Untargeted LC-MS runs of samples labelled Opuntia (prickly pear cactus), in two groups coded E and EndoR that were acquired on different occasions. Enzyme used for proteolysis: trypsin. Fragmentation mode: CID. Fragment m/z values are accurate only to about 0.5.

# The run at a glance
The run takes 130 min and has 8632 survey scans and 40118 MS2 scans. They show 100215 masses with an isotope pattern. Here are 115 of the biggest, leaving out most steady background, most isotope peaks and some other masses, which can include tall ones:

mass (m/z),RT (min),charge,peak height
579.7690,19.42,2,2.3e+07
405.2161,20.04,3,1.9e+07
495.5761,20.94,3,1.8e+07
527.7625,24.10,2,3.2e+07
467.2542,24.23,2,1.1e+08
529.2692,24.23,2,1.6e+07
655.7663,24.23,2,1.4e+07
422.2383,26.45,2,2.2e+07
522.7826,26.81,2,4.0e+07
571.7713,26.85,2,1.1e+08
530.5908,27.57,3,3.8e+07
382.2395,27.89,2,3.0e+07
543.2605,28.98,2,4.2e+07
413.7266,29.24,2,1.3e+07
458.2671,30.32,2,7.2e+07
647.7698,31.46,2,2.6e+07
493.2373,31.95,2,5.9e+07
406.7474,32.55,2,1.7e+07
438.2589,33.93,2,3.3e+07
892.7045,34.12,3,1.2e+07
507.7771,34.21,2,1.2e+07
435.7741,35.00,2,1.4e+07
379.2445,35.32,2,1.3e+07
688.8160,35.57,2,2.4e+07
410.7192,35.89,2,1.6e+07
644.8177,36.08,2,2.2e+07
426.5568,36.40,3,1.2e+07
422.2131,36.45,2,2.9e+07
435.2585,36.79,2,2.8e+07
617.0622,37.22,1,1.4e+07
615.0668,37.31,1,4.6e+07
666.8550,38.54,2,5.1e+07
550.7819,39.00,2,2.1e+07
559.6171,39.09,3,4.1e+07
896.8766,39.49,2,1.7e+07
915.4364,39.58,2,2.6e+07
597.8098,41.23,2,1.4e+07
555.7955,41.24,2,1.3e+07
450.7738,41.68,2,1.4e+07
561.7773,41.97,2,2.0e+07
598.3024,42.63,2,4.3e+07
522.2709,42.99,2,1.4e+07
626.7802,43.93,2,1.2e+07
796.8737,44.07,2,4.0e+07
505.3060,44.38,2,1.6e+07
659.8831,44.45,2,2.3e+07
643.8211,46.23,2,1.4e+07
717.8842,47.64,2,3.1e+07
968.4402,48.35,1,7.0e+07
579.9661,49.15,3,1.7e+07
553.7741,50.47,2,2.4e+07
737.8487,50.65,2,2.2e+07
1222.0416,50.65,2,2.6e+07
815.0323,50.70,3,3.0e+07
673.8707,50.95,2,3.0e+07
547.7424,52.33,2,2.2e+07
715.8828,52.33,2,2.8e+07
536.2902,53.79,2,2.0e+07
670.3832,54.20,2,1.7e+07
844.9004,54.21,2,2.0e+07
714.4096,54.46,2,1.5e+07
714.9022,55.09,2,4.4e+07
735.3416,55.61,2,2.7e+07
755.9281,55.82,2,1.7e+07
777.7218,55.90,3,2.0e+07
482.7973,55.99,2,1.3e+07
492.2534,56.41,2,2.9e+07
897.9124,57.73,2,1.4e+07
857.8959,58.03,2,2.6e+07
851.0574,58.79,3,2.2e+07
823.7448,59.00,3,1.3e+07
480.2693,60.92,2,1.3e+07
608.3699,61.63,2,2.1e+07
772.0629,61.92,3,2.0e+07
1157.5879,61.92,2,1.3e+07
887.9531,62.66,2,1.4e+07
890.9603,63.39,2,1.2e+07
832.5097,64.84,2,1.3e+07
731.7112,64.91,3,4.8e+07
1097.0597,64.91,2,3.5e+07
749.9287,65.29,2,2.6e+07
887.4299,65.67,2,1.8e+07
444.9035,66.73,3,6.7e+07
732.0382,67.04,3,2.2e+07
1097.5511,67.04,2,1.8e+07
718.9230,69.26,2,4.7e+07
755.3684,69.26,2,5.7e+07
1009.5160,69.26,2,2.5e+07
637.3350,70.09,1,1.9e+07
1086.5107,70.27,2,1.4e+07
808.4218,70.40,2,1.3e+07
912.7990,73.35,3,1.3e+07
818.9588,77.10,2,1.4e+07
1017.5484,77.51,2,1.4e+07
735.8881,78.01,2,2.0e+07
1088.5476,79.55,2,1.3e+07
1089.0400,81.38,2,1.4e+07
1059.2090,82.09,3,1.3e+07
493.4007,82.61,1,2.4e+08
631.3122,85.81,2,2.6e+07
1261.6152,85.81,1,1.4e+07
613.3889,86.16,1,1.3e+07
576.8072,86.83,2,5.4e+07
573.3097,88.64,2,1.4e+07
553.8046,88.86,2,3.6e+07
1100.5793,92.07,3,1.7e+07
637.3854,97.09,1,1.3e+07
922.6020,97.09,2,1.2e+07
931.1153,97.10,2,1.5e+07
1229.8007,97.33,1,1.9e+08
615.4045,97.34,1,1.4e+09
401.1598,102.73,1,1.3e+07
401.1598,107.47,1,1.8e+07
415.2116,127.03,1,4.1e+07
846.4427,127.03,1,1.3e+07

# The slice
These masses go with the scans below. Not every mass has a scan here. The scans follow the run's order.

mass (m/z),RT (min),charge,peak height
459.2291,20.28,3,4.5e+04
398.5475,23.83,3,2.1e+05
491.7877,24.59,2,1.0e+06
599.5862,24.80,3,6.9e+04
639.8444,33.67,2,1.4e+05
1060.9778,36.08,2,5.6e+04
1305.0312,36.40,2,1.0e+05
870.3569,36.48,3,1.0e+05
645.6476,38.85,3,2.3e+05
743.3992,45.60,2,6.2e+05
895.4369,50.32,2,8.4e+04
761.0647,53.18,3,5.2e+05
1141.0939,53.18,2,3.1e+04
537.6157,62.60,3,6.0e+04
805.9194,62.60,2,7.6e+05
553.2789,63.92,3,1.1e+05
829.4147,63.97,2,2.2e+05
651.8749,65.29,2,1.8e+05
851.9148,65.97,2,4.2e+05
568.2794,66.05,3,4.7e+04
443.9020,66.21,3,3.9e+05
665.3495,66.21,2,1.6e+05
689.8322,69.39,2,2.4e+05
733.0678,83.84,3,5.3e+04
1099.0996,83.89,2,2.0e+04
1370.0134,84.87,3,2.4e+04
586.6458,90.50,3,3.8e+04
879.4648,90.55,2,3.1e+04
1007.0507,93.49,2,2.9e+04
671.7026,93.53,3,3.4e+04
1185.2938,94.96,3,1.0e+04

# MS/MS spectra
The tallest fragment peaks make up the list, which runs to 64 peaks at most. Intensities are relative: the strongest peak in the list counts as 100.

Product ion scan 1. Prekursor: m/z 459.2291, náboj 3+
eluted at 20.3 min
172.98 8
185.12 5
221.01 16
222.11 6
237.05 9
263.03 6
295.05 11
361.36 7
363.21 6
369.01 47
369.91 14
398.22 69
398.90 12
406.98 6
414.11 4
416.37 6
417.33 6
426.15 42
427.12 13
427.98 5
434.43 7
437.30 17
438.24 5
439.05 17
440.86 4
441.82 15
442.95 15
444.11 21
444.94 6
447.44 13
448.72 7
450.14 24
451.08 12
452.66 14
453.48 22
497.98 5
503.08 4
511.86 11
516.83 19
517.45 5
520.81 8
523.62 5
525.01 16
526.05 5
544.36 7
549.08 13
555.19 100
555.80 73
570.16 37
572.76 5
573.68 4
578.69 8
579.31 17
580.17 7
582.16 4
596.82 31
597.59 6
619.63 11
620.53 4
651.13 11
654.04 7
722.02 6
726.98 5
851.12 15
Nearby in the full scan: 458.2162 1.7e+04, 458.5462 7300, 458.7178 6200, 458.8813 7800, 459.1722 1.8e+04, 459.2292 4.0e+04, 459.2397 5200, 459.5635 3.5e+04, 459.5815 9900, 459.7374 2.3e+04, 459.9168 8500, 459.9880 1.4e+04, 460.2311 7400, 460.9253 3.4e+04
Call: HVVDEAAEVGHGR
Conf.: 0.99
Annotation:
- 369.01: y(3)
- 525.01: y(5)
- 654.04: y(6)
- 363.21: y(7) 2+
- 398.22: y(8) 2+
- 520.81: y(10) 2+
- 570.16: y(11) 2+
- 619.63: y(12) 2+
- 237.05: b(2)
- 651.13: b(6)
- 851.12: b(8)
- 572.76: b(11) 2+
- 426.15: y(4) or b(8) 2+
- 369.91: y(3) iso1
- 526.05: y(5) iso1

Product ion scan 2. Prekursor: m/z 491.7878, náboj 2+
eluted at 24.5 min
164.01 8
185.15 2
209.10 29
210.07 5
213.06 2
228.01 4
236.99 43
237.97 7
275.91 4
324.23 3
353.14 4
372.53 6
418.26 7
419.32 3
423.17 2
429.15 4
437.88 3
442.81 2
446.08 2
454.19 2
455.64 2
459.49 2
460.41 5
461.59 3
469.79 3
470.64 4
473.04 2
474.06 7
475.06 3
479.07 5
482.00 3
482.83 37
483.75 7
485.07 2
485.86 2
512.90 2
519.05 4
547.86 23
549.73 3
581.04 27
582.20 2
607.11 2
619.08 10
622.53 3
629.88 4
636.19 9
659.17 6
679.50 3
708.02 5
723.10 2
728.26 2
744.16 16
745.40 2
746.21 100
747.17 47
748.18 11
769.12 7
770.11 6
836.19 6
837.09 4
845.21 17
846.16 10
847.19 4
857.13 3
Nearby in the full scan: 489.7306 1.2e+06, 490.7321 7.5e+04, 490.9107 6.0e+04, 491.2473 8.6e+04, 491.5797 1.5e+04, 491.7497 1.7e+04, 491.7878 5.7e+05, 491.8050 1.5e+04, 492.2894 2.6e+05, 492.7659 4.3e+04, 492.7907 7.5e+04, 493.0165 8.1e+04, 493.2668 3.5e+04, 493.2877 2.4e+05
Call: HVSLQTGLK
Conf.: 0.95
Annotation:
- 659.17: y(6)
- 746.21: y(7)
- 845.21: y(8)
- 236.99: b(2)
- 723.10: b(7)
- 836.19: b(8)
- 728.26: y(7)-H2O
- 209.10: a(2)
- 482.83: prec-H2O 2+
- 747.17: y(7) iso1
- 837.09: b(8) iso1
- 846.16: y(8) iso1

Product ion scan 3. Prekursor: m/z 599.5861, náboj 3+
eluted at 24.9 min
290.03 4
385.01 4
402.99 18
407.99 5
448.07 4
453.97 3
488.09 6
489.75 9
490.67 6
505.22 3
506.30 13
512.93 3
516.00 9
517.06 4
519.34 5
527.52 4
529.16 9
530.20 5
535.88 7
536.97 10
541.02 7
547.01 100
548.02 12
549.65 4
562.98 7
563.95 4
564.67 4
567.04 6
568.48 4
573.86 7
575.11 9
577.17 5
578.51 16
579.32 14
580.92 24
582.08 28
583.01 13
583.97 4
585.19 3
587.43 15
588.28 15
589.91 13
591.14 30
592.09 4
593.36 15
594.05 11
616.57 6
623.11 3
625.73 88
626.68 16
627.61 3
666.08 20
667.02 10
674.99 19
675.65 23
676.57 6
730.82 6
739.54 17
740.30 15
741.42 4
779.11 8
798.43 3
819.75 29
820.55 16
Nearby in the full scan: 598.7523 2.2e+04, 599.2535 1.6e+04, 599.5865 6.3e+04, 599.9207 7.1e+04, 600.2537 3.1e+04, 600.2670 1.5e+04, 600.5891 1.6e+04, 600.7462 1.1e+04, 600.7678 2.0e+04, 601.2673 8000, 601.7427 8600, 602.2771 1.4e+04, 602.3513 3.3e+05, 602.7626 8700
Call: GTC(cam)EVGTNFHASSC(cam)NR
Conf.: 0.55
Annotation:
- 489.75: y(8) 2+
- 625.73: y(11) 2+
- 675.65: y(12) 2+
- 819.75: y(14) 2+
- 580.92: y(15) 3+
- 448.07: b(4)
- 674.99: b(13) 2+
- 529.16: b(5)-H2O
- 547.01: y(9) 2+ or y(14) 3+

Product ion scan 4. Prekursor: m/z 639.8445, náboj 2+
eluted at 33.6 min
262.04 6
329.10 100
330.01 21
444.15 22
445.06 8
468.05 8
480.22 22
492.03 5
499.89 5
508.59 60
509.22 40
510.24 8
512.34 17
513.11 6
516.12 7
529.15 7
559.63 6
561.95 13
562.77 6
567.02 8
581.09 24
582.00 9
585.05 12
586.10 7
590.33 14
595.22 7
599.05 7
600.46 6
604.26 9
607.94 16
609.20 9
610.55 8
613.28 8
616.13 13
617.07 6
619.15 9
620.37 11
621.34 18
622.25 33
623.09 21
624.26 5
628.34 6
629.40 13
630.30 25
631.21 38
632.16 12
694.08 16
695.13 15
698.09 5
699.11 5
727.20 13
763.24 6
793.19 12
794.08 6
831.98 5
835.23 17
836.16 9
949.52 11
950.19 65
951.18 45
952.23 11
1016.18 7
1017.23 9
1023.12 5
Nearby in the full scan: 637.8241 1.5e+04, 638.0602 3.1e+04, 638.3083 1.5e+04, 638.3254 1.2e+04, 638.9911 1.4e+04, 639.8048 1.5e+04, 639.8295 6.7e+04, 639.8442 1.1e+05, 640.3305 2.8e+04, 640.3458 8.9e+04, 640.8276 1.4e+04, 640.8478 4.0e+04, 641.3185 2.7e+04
Call: GVVTEVIHDPGR
Conf.: 0.75
Annotation:
- 329.10: y(3)
- 444.15: y(4)
- 581.09: y(5)
- 694.08: y(6)
- 793.19: y(7)
- 512.34: y(9) 2+
- 561.95: y(10) 2+
- 585.05: b(6)
- 698.09: b(7)
- 835.23: b(8)
- 950.19: b(9)
- 468.05: b(5)-H2O
- 567.02: b(6)-H2O
- 445.06: y(4) iso1
- 582.00: y(5) iso1
- 794.08: y(7) iso1
- 836.16: b(8) iso1
- 951.18: b(9) iso1

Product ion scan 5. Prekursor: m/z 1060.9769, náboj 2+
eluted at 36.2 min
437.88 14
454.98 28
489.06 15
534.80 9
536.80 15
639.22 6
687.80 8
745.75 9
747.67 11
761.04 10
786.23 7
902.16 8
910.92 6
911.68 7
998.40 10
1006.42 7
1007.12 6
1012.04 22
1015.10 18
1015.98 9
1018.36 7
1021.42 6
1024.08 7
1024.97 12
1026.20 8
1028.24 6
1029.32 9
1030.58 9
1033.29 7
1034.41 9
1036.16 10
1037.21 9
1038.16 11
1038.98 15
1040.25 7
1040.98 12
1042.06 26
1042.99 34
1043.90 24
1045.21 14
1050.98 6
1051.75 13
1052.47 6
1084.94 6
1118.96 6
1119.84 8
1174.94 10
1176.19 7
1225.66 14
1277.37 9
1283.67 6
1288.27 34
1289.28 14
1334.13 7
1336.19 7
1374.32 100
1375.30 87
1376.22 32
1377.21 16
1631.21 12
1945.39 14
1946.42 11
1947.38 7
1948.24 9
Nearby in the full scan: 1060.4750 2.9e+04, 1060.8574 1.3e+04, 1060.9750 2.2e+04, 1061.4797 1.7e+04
Call: no peptide assigned

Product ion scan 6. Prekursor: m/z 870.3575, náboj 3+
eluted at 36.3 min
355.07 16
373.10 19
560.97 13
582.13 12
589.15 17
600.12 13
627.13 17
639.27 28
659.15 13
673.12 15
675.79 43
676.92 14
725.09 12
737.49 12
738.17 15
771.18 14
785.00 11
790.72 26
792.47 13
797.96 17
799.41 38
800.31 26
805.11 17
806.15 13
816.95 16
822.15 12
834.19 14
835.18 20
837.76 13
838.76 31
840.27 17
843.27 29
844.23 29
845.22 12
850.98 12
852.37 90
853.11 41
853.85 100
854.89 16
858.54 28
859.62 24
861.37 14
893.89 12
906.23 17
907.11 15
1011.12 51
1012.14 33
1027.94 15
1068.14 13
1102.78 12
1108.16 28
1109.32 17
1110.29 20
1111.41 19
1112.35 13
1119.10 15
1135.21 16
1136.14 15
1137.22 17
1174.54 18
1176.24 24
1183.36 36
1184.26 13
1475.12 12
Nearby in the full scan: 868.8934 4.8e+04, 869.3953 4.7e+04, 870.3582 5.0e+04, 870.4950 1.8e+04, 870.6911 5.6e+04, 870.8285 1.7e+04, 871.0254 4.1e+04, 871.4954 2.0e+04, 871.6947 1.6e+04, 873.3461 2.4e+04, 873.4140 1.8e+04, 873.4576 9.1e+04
Call: YGGGGYGGEGGVGGGYEGGSEESSEEPK
Conf.: 0.90
Annotation:
- 373.10: y(3)
- 589.15: y(5)
- 805.11: y(7)
- 1135.21: y(11)
- 771.18: y(15) 2+
- 799.41: y(16) 2+
- 906.23: y(19) 2+
- 1027.94: y(22) 2+
- 797.96: b(9)
- 1068.14: b(13)
- 673.12: b(16) 2+
- 737.49: b(17) 2+
- 838.76: b(20) 2+
- 1119.10: b(25) 2+
- 1183.36: b(26) 2+
- 355.07: y(3)-H2O
- 659.15: y(6)-NH3
- 1011.12: b(12) or b(23) 2+

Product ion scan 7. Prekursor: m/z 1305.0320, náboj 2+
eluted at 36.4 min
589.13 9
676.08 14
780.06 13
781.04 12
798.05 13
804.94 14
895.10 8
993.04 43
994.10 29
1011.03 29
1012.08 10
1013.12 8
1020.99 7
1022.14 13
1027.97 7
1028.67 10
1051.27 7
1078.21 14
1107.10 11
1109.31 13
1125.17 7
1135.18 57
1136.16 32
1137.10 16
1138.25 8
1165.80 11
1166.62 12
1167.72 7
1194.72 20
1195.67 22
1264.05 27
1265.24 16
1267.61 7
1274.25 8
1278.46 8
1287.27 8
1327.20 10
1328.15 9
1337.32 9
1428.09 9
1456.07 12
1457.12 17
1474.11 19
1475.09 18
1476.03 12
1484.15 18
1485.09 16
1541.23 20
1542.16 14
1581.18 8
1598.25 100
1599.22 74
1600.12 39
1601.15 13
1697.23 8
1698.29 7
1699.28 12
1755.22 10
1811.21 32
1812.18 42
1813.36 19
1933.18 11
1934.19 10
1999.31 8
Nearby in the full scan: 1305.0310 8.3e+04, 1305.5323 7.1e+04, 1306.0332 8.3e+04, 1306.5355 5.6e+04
Same neutral mass as scan 6, at another charge and at about the same time. Recurring here: scan 6's b(9), y(5), y(7), y(11) and y(22) 2+.
Call: YGGGGYGGEGGVGGGYEGGSEESSEEPK
Conf.: 0.99
Annotation:
- 589.13: y(5)
- 676.08: y(6)
- 804.94: y(7)
- 1020.99: y(9)
- 1078.21: y(10)
- 1135.18: y(11)
- 1264.05: y(12)
- 1484.15: y(14)
- 1541.23: y(15)
- 1598.25: y(16)
- 1697.23: y(17)
- 1027.97: y(22) 2+
- 1109.31: y(23) 2+
- 1194.72: y(26) 2+
- 798.05: b(9)
- 1011.03: b(12)
- 1125.17: b(14)
- 1474.11: b(17)
- 1581.18: y(16)-NH3
- 780.06: b(9)-H2O
- 993.04: b(12)-H2O
- 1107.10: b(14)-H2O
- 1327.20: b(16)-H2O
- 994.10: b(12)-H2O iso1
- 1012.08: b(12) iso1
- 1136.16: y(11) iso1
- 1265.24: y(12) iso1
- 1328.15: b(16)-H2O iso1
- 1475.09: b(17) iso1
- 1485.09: y(14) iso1
- 1542.16: y(15) iso1
- 1599.22: y(16) iso1
- 1698.29: y(17) iso1

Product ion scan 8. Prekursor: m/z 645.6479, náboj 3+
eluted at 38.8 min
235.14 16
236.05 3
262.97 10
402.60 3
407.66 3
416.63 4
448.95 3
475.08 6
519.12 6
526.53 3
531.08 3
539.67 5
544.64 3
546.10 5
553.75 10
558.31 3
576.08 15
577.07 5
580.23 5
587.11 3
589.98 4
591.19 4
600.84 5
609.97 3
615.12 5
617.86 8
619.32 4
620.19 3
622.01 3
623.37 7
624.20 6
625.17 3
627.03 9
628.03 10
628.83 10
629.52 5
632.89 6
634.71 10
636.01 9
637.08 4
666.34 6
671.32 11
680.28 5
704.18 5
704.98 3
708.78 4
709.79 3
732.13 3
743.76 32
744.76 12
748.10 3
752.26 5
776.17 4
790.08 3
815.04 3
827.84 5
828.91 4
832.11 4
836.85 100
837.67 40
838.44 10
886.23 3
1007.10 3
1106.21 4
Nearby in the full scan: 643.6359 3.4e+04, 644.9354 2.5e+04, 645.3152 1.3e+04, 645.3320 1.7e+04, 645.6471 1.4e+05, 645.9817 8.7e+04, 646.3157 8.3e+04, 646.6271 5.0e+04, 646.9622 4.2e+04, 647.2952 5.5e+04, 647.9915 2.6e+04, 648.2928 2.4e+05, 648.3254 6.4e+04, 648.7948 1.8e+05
Call: YVGEPM(ox)SHLESIGSSAVR
Conf.: 0.99
Annotation:
- 519.12: y(5)
- 576.08: y(6)
- 776.17: y(8)
- 743.76: y(14) 2+
- 836.85: y(16) 2+
- 262.97: b(2)
- 448.95: b(4)
- 546.10: b(5)
- 580.23: b(10) 2+
- 680.28: b(12) 2+
- 708.78: b(13) 2+
- 235.14: a(2)
- 671.32: b(12)-H2O 2+ or y(7)-H2O
- 577.07: y(6) iso1

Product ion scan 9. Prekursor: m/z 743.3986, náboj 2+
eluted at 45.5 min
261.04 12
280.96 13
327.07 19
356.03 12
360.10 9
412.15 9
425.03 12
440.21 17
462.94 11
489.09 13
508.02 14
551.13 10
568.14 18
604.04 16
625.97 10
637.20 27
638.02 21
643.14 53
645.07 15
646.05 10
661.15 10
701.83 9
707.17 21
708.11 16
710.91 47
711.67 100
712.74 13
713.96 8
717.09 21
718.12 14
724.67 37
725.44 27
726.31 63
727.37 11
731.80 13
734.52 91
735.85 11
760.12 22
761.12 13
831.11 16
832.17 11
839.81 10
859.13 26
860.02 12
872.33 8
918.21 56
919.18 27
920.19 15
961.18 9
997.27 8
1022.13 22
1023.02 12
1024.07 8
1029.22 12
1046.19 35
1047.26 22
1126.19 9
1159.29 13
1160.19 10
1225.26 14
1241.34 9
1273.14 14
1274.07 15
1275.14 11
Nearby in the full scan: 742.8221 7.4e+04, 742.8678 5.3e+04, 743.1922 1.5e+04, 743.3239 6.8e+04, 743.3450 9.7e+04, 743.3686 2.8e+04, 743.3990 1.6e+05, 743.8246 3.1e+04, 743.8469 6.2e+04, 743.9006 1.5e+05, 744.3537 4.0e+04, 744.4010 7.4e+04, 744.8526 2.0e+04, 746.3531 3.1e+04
Call: LVNLQSNLDEVNK
Conf.: 0.99
Annotation:
- 261.04: y(2)
- 360.10: y(3)
- 489.09: y(4)
- 604.04: y(5)
- 717.09: y(6)
- 831.11: y(7)
- 918.21: y(8)
- 1046.19: y(9)
- 1159.29: y(10)
- 327.07: b(3)
- 440.21: b(4)
- 568.14: b(5)
- 997.27: b(9)
- 1126.19: b(10)
- 1225.26: b(11)
- 1029.22: y(9)-NH3
- 551.13: b(5)-NH3
- 412.15: a(4)
- 637.20: b(6)-H2O or y(11) 2+
- 734.52: prec-H2O 2+
- 832.17: y(7) iso1
- 919.18: y(8) iso1
- 1047.26: y(9) iso1
- 1160.19: y(10) iso1

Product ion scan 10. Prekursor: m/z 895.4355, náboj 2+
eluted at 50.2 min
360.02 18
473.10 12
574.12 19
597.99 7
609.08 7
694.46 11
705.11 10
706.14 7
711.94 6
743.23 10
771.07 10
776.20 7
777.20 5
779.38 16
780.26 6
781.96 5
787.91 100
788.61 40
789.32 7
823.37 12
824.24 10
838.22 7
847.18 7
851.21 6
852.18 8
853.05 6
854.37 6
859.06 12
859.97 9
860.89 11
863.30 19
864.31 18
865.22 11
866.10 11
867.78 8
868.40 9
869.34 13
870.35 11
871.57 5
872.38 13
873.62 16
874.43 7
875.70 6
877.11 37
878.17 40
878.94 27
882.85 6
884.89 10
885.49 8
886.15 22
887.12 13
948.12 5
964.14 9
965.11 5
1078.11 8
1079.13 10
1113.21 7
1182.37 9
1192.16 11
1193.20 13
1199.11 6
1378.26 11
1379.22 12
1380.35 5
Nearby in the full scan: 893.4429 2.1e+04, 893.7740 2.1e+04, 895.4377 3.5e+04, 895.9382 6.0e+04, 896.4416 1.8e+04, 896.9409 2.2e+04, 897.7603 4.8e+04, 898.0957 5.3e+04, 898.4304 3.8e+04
Call: SGAPVWNNTSAMTIGQR
Conf.: 0.99
Annotation:
- 360.02: y(3)
- 473.10: y(4)
- 574.12: y(5)
- 705.11: y(6)
- 776.20: y(7)
- 863.30: y(8)
- 964.14: y(9)
- 1378.26: y(12)
- 787.91: y(14) 2+
- 823.37: y(15) 2+
- 597.99: b(6)
- 886.15: prec-H2O 2+
- 965.11: y(9) iso1

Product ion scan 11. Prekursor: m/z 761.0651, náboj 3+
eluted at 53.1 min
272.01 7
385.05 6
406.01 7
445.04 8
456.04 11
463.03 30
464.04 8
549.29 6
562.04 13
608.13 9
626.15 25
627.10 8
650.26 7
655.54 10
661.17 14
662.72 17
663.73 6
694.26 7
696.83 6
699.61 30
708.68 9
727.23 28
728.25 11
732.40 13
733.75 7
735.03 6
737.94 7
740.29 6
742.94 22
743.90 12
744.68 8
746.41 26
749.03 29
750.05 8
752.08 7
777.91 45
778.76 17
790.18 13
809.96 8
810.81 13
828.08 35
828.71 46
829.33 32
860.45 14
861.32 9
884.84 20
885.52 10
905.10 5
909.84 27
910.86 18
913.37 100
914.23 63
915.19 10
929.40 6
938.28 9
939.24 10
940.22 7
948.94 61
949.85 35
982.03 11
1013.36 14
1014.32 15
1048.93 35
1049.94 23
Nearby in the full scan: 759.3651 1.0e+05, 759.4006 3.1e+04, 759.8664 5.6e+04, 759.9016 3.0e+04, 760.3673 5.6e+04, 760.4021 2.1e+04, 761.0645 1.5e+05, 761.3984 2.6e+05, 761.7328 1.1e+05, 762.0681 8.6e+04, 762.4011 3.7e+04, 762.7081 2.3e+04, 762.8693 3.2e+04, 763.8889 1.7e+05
Call: ALAEAGLTTENIHAVEVVGSGSR
Conf.: 0.99
Annotation:
- 406.01: y(4)
- 463.03: y(5)
- 562.04: y(6)
- 661.17: y(7)
- 790.18: y(8)
- 549.29: y(11) 2+
- 662.72: y(13) 2+
- 777.91: y(15) 2+
- 828.71: y(16) 2+
- 884.84: y(17) 2+
- 913.37: y(18) 2+
- 948.94: y(19) 2+
- 1013.36: y(20) 2+
- 1048.93: y(21) 2+
- 699.61: y(21) 3+
- 385.05: b(4)
- 456.04: b(5)
- 626.15: b(7)
- 696.83: b(14) 2+
- 746.41: b(15) 2+
- 810.81: b(16) 2+
- 860.45: b(17) 2+
- 909.84: b(18) 2+
- 938.28: b(19) 2+
- 982.03: b(20) 2+
- 608.13: b(7)-H2O
- 939.24: b(10)-H2O
- 727.23: b(8) or y(14) 2+
- 464.04: y(5) iso1
- 627.10: b(7) iso1
- 940.22: b(10)-H2O iso1

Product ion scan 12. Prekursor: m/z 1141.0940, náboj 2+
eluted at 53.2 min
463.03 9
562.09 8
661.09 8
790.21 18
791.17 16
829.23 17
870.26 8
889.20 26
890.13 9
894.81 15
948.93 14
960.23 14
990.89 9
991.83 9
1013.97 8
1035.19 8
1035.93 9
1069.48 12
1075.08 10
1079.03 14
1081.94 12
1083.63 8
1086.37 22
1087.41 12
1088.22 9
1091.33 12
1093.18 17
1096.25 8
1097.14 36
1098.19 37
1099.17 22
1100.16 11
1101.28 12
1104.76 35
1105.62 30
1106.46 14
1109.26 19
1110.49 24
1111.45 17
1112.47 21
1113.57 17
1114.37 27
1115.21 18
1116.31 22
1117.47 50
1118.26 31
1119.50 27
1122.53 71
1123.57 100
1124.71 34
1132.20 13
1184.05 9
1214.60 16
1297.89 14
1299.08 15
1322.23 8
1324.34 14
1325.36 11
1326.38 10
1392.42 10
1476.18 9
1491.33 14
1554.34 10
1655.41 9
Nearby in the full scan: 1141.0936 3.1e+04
Same neutral mass as scan 11, in a different charge state and at about the same time. The peaks in common include that scan's y(5), y(6), y(7), y(8) and y(19) 2+.
Call: ALAEAGLTTENIHAVEVVGSGSR
Conf.: 0.99
Annotation:
- 463.03: y(5)
- 562.09: y(6)
- 661.09: y(7)
- 790.21: y(8)
- 889.20: y(9)
- 960.23: y(10)
- 1097.14: y(11)
- 1324.34: y(13)
- 1554.34: y(15)
- 1655.41: y(16)
- 948.93: y(19) 2+
- 1392.42: b(14)
- 1096.25: y(22)-H2O 2+
- 1132.20: prec-H2O 2+
- 890.13: y(9) iso1
- 1325.36: y(13) iso1

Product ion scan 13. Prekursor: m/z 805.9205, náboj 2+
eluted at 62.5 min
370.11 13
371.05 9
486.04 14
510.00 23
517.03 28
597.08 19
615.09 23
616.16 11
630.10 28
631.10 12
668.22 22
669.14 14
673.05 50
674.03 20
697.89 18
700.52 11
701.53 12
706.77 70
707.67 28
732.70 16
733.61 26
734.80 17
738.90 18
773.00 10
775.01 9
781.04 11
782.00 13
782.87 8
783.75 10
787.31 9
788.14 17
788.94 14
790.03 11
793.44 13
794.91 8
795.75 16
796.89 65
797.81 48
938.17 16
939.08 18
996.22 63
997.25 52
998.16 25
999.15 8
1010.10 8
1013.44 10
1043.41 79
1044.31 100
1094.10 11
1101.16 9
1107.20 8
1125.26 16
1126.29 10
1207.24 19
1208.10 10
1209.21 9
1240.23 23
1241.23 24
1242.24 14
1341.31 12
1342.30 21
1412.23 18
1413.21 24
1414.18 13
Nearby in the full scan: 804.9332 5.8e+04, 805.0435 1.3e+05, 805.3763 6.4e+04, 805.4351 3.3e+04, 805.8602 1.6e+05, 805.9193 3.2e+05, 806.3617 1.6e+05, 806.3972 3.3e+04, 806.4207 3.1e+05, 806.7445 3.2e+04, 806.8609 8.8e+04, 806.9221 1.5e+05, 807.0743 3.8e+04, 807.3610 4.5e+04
Call: VVATDEPLIYDTFK
Conf.: 0.99
Annotation:
- 510.00: y(4)
- 673.05: y(5)
- 996.22: y(8)
- 1125.26: y(9)
- 1341.31: y(11)
- 706.77: y(12) 2+
- 486.04: b(5)
- 615.09: b(6)
- 938.17: b(9)
- 597.08: b(6)-H2O
- 796.89: prec-H2O 2+
- 616.16: b(6) iso1
- 674.03: y(5) iso1
- 1126.29: y(9) iso1

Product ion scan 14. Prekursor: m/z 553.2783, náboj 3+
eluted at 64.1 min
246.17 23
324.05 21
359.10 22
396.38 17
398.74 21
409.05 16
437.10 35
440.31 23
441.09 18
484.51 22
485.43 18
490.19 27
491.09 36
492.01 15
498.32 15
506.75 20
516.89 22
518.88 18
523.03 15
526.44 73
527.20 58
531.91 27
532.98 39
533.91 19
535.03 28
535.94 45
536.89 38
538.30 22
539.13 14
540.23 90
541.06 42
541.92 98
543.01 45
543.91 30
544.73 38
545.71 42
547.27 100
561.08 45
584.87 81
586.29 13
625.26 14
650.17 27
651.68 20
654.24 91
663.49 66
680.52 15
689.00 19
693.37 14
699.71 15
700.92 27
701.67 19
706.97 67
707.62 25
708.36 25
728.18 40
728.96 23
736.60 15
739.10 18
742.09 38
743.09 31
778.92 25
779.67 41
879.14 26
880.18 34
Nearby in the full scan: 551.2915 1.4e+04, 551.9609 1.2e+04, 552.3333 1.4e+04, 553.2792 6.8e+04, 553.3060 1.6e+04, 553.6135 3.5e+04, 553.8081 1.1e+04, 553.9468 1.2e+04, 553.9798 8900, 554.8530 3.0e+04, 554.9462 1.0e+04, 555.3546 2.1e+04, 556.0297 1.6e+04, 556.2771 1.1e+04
Call: NAGPEDLVATEAMLAR
Conf.: 0.99
Annotation:
- 246.17: y(2)
- 359.10: y(3)
- 490.19: y(4)
- 561.08: y(5)
- 396.38: y(7) 2+
- 538.30: y(10) 2+
- 708.36: y(13) 2+
- 398.74: b(8) 2+
- 584.87: b(12) 2+
- 706.97: b(14) 2+
- 547.27: prec-H2O 3+

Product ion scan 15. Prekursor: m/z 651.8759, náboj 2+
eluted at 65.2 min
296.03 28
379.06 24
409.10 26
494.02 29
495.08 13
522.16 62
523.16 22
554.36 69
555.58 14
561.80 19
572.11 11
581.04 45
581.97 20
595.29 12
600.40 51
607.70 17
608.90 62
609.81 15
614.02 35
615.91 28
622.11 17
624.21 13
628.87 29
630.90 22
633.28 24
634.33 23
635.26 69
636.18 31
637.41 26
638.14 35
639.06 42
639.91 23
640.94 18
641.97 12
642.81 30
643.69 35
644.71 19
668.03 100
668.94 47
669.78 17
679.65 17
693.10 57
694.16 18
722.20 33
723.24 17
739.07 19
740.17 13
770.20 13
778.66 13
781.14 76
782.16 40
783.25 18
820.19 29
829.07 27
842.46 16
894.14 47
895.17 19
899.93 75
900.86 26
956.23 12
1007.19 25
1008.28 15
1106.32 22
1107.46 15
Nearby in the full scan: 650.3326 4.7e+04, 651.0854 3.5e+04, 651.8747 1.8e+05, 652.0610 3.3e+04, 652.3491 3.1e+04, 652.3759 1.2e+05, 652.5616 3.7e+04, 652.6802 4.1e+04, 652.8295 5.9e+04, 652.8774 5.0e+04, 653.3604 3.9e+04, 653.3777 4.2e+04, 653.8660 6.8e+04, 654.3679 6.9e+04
Call: PVVILISSDGFR
Conf.: 0.50
Runners-up: PVVLLISSDGFR [0.50]
Annotation, taking the likeliest candidate:
- 379.06: y(3)
- 494.02: y(4)
- 581.04: y(5)
- 668.03: y(6)
- 781.14: y(7)
- 894.14: y(8)
- 1106.32: y(10)
- 296.03: b(3)
- 409.10: b(4)
- 522.16: b(5)
- 635.26: b(6)
- 722.20: b(7)
- 642.81: prec-H2O 2+
- 643.69: prec-NH3 2+
- 495.08: y(4) iso1
- 523.16: b(5) iso1
- 581.97: y(5) iso1
- 636.18: b(6) iso1
- 668.94: y(6) iso1
- 723.24: b(7) iso1
- 782.16: y(7) iso1
- 895.17: y(8) iso1
- 1107.46: y(10) iso1

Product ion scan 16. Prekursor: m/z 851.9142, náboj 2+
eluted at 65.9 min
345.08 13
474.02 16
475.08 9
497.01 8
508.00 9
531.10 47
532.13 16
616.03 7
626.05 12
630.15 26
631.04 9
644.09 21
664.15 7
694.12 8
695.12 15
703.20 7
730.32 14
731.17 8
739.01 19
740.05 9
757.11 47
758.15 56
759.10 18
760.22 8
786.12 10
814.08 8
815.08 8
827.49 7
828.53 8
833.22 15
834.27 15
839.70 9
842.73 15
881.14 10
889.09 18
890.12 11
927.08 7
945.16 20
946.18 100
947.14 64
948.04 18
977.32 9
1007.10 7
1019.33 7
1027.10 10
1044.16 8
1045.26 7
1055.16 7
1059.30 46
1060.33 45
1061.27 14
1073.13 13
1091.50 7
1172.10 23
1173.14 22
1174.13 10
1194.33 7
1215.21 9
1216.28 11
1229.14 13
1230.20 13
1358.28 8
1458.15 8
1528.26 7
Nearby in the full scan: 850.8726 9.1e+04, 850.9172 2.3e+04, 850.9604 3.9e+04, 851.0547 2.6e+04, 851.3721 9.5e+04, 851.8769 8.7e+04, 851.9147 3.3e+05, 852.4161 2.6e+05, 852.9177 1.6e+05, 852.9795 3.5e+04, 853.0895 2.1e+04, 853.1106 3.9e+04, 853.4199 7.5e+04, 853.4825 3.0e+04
Call: GWDEGVLGMQVGEVAR
Conf.: 0.99
Annotation:
- 345.08: y(3)
- 474.02: y(4)
- 531.10: y(5)
- 630.15: y(6)
- 758.15: y(7)
- 889.09: y(8)
- 946.18: y(9)
- 1059.30: y(10)
- 730.32: y(14) 2+
- 644.09: b(6)
- 757.11: b(7)
- 814.08: b(8)
- 945.16: b(9)
- 1073.13: b(10)
- 1358.28: b(13)
- 626.05: b(6)-H2O
- 927.08: b(9)-H2O
- 1055.16: b(10)-H2O
- 616.03: a(6)
- 786.12: a(8)
- 842.73: prec-H2O 2+
- 532.13: y(5) iso1
- 631.04: y(6) iso1
- 759.10: y(7) iso1
- 890.12: y(8) iso1
- 947.14: y(9) iso1

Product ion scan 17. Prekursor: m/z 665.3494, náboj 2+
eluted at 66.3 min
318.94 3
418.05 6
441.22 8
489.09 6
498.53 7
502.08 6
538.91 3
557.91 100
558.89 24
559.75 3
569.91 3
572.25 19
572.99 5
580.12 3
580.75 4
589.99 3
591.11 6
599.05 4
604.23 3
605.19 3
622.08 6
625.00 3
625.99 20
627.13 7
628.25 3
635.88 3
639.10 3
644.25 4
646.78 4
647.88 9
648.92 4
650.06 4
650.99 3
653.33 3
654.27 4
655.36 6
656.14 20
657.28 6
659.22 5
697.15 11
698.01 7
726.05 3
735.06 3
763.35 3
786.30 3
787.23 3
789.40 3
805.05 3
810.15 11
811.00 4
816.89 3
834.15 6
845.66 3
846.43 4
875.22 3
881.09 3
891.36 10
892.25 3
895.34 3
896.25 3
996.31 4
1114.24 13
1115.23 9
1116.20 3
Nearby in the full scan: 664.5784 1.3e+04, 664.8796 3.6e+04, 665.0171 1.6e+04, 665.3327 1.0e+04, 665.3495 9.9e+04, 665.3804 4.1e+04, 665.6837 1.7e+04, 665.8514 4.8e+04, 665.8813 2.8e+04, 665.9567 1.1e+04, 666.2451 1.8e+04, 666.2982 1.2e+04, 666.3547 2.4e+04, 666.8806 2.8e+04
Call: SVFDALAHAVSGR
Conf.: 0.99
Annotation:
- 318.94: y(3)
- 418.05: y(4)
- 489.09: y(5)
- 625.99: y(6)
- 697.15: y(7)
- 810.15: y(8)
- 996.31: y(10)
- 572.25: y(11) 2+
- 502.08: b(5)-H2O
- 656.14: prec-H2O 2+
- 627.13: y(6) iso1
- 811.00: y(8) iso1

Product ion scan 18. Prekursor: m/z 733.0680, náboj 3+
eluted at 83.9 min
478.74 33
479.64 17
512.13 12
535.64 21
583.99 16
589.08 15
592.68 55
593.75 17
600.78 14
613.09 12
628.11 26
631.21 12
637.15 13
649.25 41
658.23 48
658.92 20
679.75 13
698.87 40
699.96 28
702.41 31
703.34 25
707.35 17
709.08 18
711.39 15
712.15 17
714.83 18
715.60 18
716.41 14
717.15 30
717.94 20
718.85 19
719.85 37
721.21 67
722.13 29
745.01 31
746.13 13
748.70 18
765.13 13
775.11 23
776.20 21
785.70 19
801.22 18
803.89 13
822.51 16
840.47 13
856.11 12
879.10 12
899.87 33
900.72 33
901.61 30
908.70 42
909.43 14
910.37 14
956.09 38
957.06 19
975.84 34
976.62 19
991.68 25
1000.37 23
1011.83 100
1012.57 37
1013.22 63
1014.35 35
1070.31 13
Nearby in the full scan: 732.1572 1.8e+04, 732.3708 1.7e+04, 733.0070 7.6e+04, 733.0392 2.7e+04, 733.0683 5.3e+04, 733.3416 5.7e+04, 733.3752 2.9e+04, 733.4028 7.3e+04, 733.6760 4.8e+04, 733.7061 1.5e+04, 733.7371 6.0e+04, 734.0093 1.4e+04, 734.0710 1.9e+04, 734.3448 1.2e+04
Call: VVAAYLLAVLGGNPNPSADDLK
Conf.: 0.90
Annotation:
- 745.01: y(7)
- 956.09: y(9)
- 592.68: y(12) 2+
- 649.25: y(13) 2+
- 698.87: y(14) 2+
- 801.22: b(8)
- 1013.22: b(10)
- 775.11: b(16) 2+
- 712.15: b(7)-H2O
- 535.64: b(11) 2+ or y(10) 2+
- 1070.31: y(10) or b(11)
- 746.13: y(7) iso1
- 957.06: y(9) iso1
- 1014.35: b(10) iso1

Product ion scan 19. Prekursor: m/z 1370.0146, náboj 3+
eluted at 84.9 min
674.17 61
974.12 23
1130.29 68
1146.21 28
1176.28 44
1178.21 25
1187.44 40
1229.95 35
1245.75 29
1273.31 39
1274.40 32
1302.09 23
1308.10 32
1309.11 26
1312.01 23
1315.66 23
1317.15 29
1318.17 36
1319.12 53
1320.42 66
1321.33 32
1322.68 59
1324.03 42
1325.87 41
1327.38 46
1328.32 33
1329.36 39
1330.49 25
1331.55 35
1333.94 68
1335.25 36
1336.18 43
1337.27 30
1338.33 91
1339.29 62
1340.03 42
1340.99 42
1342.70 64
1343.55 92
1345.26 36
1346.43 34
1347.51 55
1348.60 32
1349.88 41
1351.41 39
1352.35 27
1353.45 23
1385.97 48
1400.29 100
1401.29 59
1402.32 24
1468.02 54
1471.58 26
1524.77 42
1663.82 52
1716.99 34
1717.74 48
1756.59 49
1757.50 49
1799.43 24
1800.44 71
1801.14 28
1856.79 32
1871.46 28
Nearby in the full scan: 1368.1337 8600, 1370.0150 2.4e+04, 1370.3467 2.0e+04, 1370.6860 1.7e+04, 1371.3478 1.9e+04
Call: GPLQISWNYNYGPAGN(deam)DIKFDGLNAPETVANDPVIAFK picked at isotope +1
Conf.: 0.40
Runners-up: GPLQISWNYNYGPAGNDIKFDGLNAPETVANDPVIAFK picked at isotope +2 [0.35]; GPLQISWNYN(deam)YGPAGNDIKFDGLNAPETVANDPVIAFK picked at isotope +1 [0.05]
Annotation, taking the likeliest candidate:
- 674.17: y(6)
- 974.12: y(9)
- 1400.29: y(13)
- 1471.58: y(14)
- 1130.29: y(21) 2+
- 1187.44: y(22) 2+
- 1273.31: y(24) 2+
- 1385.97: y(27) 2+
- 1468.02: y(28) 2+
- 1524.77: y(29) 2+
- 1799.43: y(33) 2+
- 1336.18: b(11)
- 1176.28: b(21) 2+
- 1716.99: b(32) 2+
- 1871.46: b(35) 2+
- 1178.21: y(22)-H2O 2+
- 1318.17: b(24) 2+ or y(36) 3+
- 1756.59: y(32) 2+ or b(33)-H2O 2+
- 1337.27: b(11) iso1
- 1401.29: y(13) iso1

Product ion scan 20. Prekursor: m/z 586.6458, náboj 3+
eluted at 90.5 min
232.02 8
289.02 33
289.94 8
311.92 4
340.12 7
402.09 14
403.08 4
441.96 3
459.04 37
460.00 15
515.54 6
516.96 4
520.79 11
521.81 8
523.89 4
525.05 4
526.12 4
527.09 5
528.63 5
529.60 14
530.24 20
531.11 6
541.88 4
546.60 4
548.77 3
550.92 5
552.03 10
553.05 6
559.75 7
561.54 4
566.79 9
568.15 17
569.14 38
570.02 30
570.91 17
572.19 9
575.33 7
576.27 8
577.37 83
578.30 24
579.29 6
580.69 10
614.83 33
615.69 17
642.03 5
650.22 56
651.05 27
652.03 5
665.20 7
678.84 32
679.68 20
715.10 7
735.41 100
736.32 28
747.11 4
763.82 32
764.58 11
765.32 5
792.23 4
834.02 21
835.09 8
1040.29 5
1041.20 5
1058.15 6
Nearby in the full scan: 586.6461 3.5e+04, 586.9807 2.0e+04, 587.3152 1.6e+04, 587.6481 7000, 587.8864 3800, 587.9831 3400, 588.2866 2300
Call: VDVQC(cam)ILETLGAGLGGR
Conf.: 0.99
Annotation:
- 232.02: y(2)
- 289.02: y(3)
- 402.09: y(4)
- 459.04: y(5)
- 530.24: y(6)
- 715.10: b(6)
- 529.60: b(9) 2+
- 614.83: b(11) 2+
- 650.22: b(12) 2+
- 678.84: b(13) 2+
- 735.41: b(14) 2+
- 763.82: b(15) 2+
- 569.14: y(7)-H2O
- 520.79: b(9)-H2O 2+
- 577.37: b(10)-H2O 2+
- 580.69: prec-H2O 3+
- 403.08: y(4) iso1
- 460.00: y(5) iso1
- 531.11: y(6) iso1

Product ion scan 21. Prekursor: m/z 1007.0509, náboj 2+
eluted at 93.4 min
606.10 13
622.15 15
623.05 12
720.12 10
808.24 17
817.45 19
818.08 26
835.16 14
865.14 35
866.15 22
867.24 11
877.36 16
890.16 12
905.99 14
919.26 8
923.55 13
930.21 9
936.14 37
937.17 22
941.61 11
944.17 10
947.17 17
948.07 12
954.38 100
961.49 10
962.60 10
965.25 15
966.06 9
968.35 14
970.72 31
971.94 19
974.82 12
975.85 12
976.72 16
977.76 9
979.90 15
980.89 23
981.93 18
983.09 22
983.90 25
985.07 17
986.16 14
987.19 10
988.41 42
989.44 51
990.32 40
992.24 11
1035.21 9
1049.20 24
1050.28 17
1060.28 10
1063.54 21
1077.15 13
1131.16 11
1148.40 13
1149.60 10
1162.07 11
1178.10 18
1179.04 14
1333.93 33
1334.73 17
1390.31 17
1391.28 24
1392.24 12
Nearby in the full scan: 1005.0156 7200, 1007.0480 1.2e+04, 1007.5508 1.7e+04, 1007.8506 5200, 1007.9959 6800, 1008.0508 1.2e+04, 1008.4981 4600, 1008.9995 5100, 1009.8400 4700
Call: GPVAANINNLLAGWTQVFK
Conf.: 0.45
Annotation:
- 622.15: y(5)
- 808.24: y(6)
- 865.14: y(7)
- 936.14: y(8)
- 1049.20: y(9)
- 1390.31: y(12)
- 1077.15: b(11)
- 1148.40: b(12)
- 1391.28: b(14)
- 606.10: b(7)-NH3
- 720.12: b(8)-NH3
- 947.17: b(10)-NH3
- 1060.28: b(11)-NH3
- 866.15: y(7) iso1
- 937.17: y(8) iso1
- 948.07: b(10)-NH3 iso1
- 1050.28: y(9) iso1
- 1392.24: b(14) iso1

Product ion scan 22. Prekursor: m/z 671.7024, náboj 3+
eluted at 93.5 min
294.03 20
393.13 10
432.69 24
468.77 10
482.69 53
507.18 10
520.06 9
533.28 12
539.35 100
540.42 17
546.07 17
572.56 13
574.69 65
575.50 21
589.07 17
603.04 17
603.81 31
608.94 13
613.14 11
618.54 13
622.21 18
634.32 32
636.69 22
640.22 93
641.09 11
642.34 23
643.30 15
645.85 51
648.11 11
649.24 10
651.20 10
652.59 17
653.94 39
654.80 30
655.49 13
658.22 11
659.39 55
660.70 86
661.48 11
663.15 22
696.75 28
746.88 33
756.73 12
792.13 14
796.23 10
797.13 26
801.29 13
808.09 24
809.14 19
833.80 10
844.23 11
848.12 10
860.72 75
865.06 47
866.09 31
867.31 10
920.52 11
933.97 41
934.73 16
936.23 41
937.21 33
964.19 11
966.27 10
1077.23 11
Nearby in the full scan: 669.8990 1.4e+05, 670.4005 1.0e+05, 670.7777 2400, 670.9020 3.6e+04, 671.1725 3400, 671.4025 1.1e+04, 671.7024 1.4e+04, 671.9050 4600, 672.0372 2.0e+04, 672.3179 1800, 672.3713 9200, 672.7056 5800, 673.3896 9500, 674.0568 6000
Call: GPVAANINNLLAGWTQVFK
Conf.: 0.90
Annotation:
- 294.03: y(2)
- 393.13: y(3)
- 622.21: y(5)
- 808.09: y(6)
- 865.06: y(7)
- 936.23: y(8)
- 964.19: b(10)
- 482.69: b(10) 2+
- 1077.23: b(11)
- 539.35: b(11) 2+
- 574.69: b(12) 2+
- 603.81: b(13) 2+
- 746.88: b(15) 2+
- 860.72: b(17) 2+
- 933.97: b(18) 2+
- 848.12: y(7)-NH3
- 866.09: y(7) iso1

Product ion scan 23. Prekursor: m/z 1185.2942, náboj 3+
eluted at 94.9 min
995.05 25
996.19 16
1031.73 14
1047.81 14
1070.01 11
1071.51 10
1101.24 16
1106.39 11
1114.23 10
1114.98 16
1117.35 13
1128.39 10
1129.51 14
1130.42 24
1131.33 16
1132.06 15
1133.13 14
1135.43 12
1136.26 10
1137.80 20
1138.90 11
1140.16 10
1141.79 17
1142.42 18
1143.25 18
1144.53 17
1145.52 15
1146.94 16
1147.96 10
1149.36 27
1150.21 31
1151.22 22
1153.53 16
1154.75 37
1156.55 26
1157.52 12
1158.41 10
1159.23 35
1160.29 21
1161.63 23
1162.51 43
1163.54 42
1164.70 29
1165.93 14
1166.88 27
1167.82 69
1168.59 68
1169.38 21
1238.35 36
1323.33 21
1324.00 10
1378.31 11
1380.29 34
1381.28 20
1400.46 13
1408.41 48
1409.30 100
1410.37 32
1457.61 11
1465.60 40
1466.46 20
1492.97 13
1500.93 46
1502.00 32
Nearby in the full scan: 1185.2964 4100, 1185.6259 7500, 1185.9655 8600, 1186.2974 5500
Call: VNLAGVAIGNGLTDPVTQVATHAVNAYFTGLINDK
Conf.: 0.90
Annotation:
- 1130.42: y(21) 2+
- 1238.35: y(23) 2+
- 1323.33: y(25) 2+
- 1380.29: y(26) 2+
- 1465.60: y(28) 2+
- 1500.93: y(29) 2+
- 1150.21: b(24) 2+

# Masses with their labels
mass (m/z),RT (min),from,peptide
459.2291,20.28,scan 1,HVVDEAAEVGHGR
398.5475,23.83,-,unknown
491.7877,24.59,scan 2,HVSLQTGLK
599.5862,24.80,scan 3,GTC(cam)EVGTNFHASSC(cam)NR (uncertain)
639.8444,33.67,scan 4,GVVTEVIHDPGR (uncertain)
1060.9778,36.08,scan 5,unknown
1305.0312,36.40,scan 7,YGGGGYGGEGGVGGGYEGGSEESSEEPK
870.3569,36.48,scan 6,YGGGGYGGEGGVGGGYEGGSEESSEEPK
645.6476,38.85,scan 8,YVGEPM(ox)SHLESIGSSAVR
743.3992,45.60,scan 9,LVNLQSNLDEVNK
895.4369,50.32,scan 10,SGAPVWNNTSAMTIGQR
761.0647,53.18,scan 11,ALAEAGLTTENIHAVEVVGSGSR
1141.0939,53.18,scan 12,ALAEAGLTTENIHAVEVVGSGSR
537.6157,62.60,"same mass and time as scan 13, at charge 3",VVATDEPLIYDTFK
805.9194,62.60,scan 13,VVATDEPLIYDTFK
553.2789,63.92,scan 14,NAGPEDLVATEAMLAR
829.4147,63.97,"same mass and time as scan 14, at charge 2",NAGPEDLVATEAMLAR
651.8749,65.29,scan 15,PVVILISSDGFR (I or L uncertain)
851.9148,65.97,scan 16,GWDEGVLGMQVGEVAR
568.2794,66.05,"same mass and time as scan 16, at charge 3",GWDEGVLGMQVGEVAR
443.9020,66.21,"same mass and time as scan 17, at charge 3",SVFDALAHAVSGR
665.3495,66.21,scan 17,SVFDALAHAVSGR
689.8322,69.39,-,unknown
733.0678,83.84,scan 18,VVAAYLLAVLGGNPNPSADDLK
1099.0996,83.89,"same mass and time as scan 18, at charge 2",VVAAYLLAVLGGNPNPSADDLK
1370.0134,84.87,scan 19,GPLQISWNYNYGPAGN(deam)DIKFDGLNAPETVANDPVIAFK picked at isotope +1 (only a guess)
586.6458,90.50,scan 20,VDVQC(cam)ILETLGAGLGGR
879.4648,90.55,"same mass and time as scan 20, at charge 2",VDVQC(cam)ILETLGAGLGGR
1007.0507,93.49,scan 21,GPVAANINNLLAGWTQVFK (only a guess)
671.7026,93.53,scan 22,GPVAANINNLLAGWTQVFK
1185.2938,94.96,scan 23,VNLAGVAIGNGLTDPVTQVATHAVNAYFTGLINDK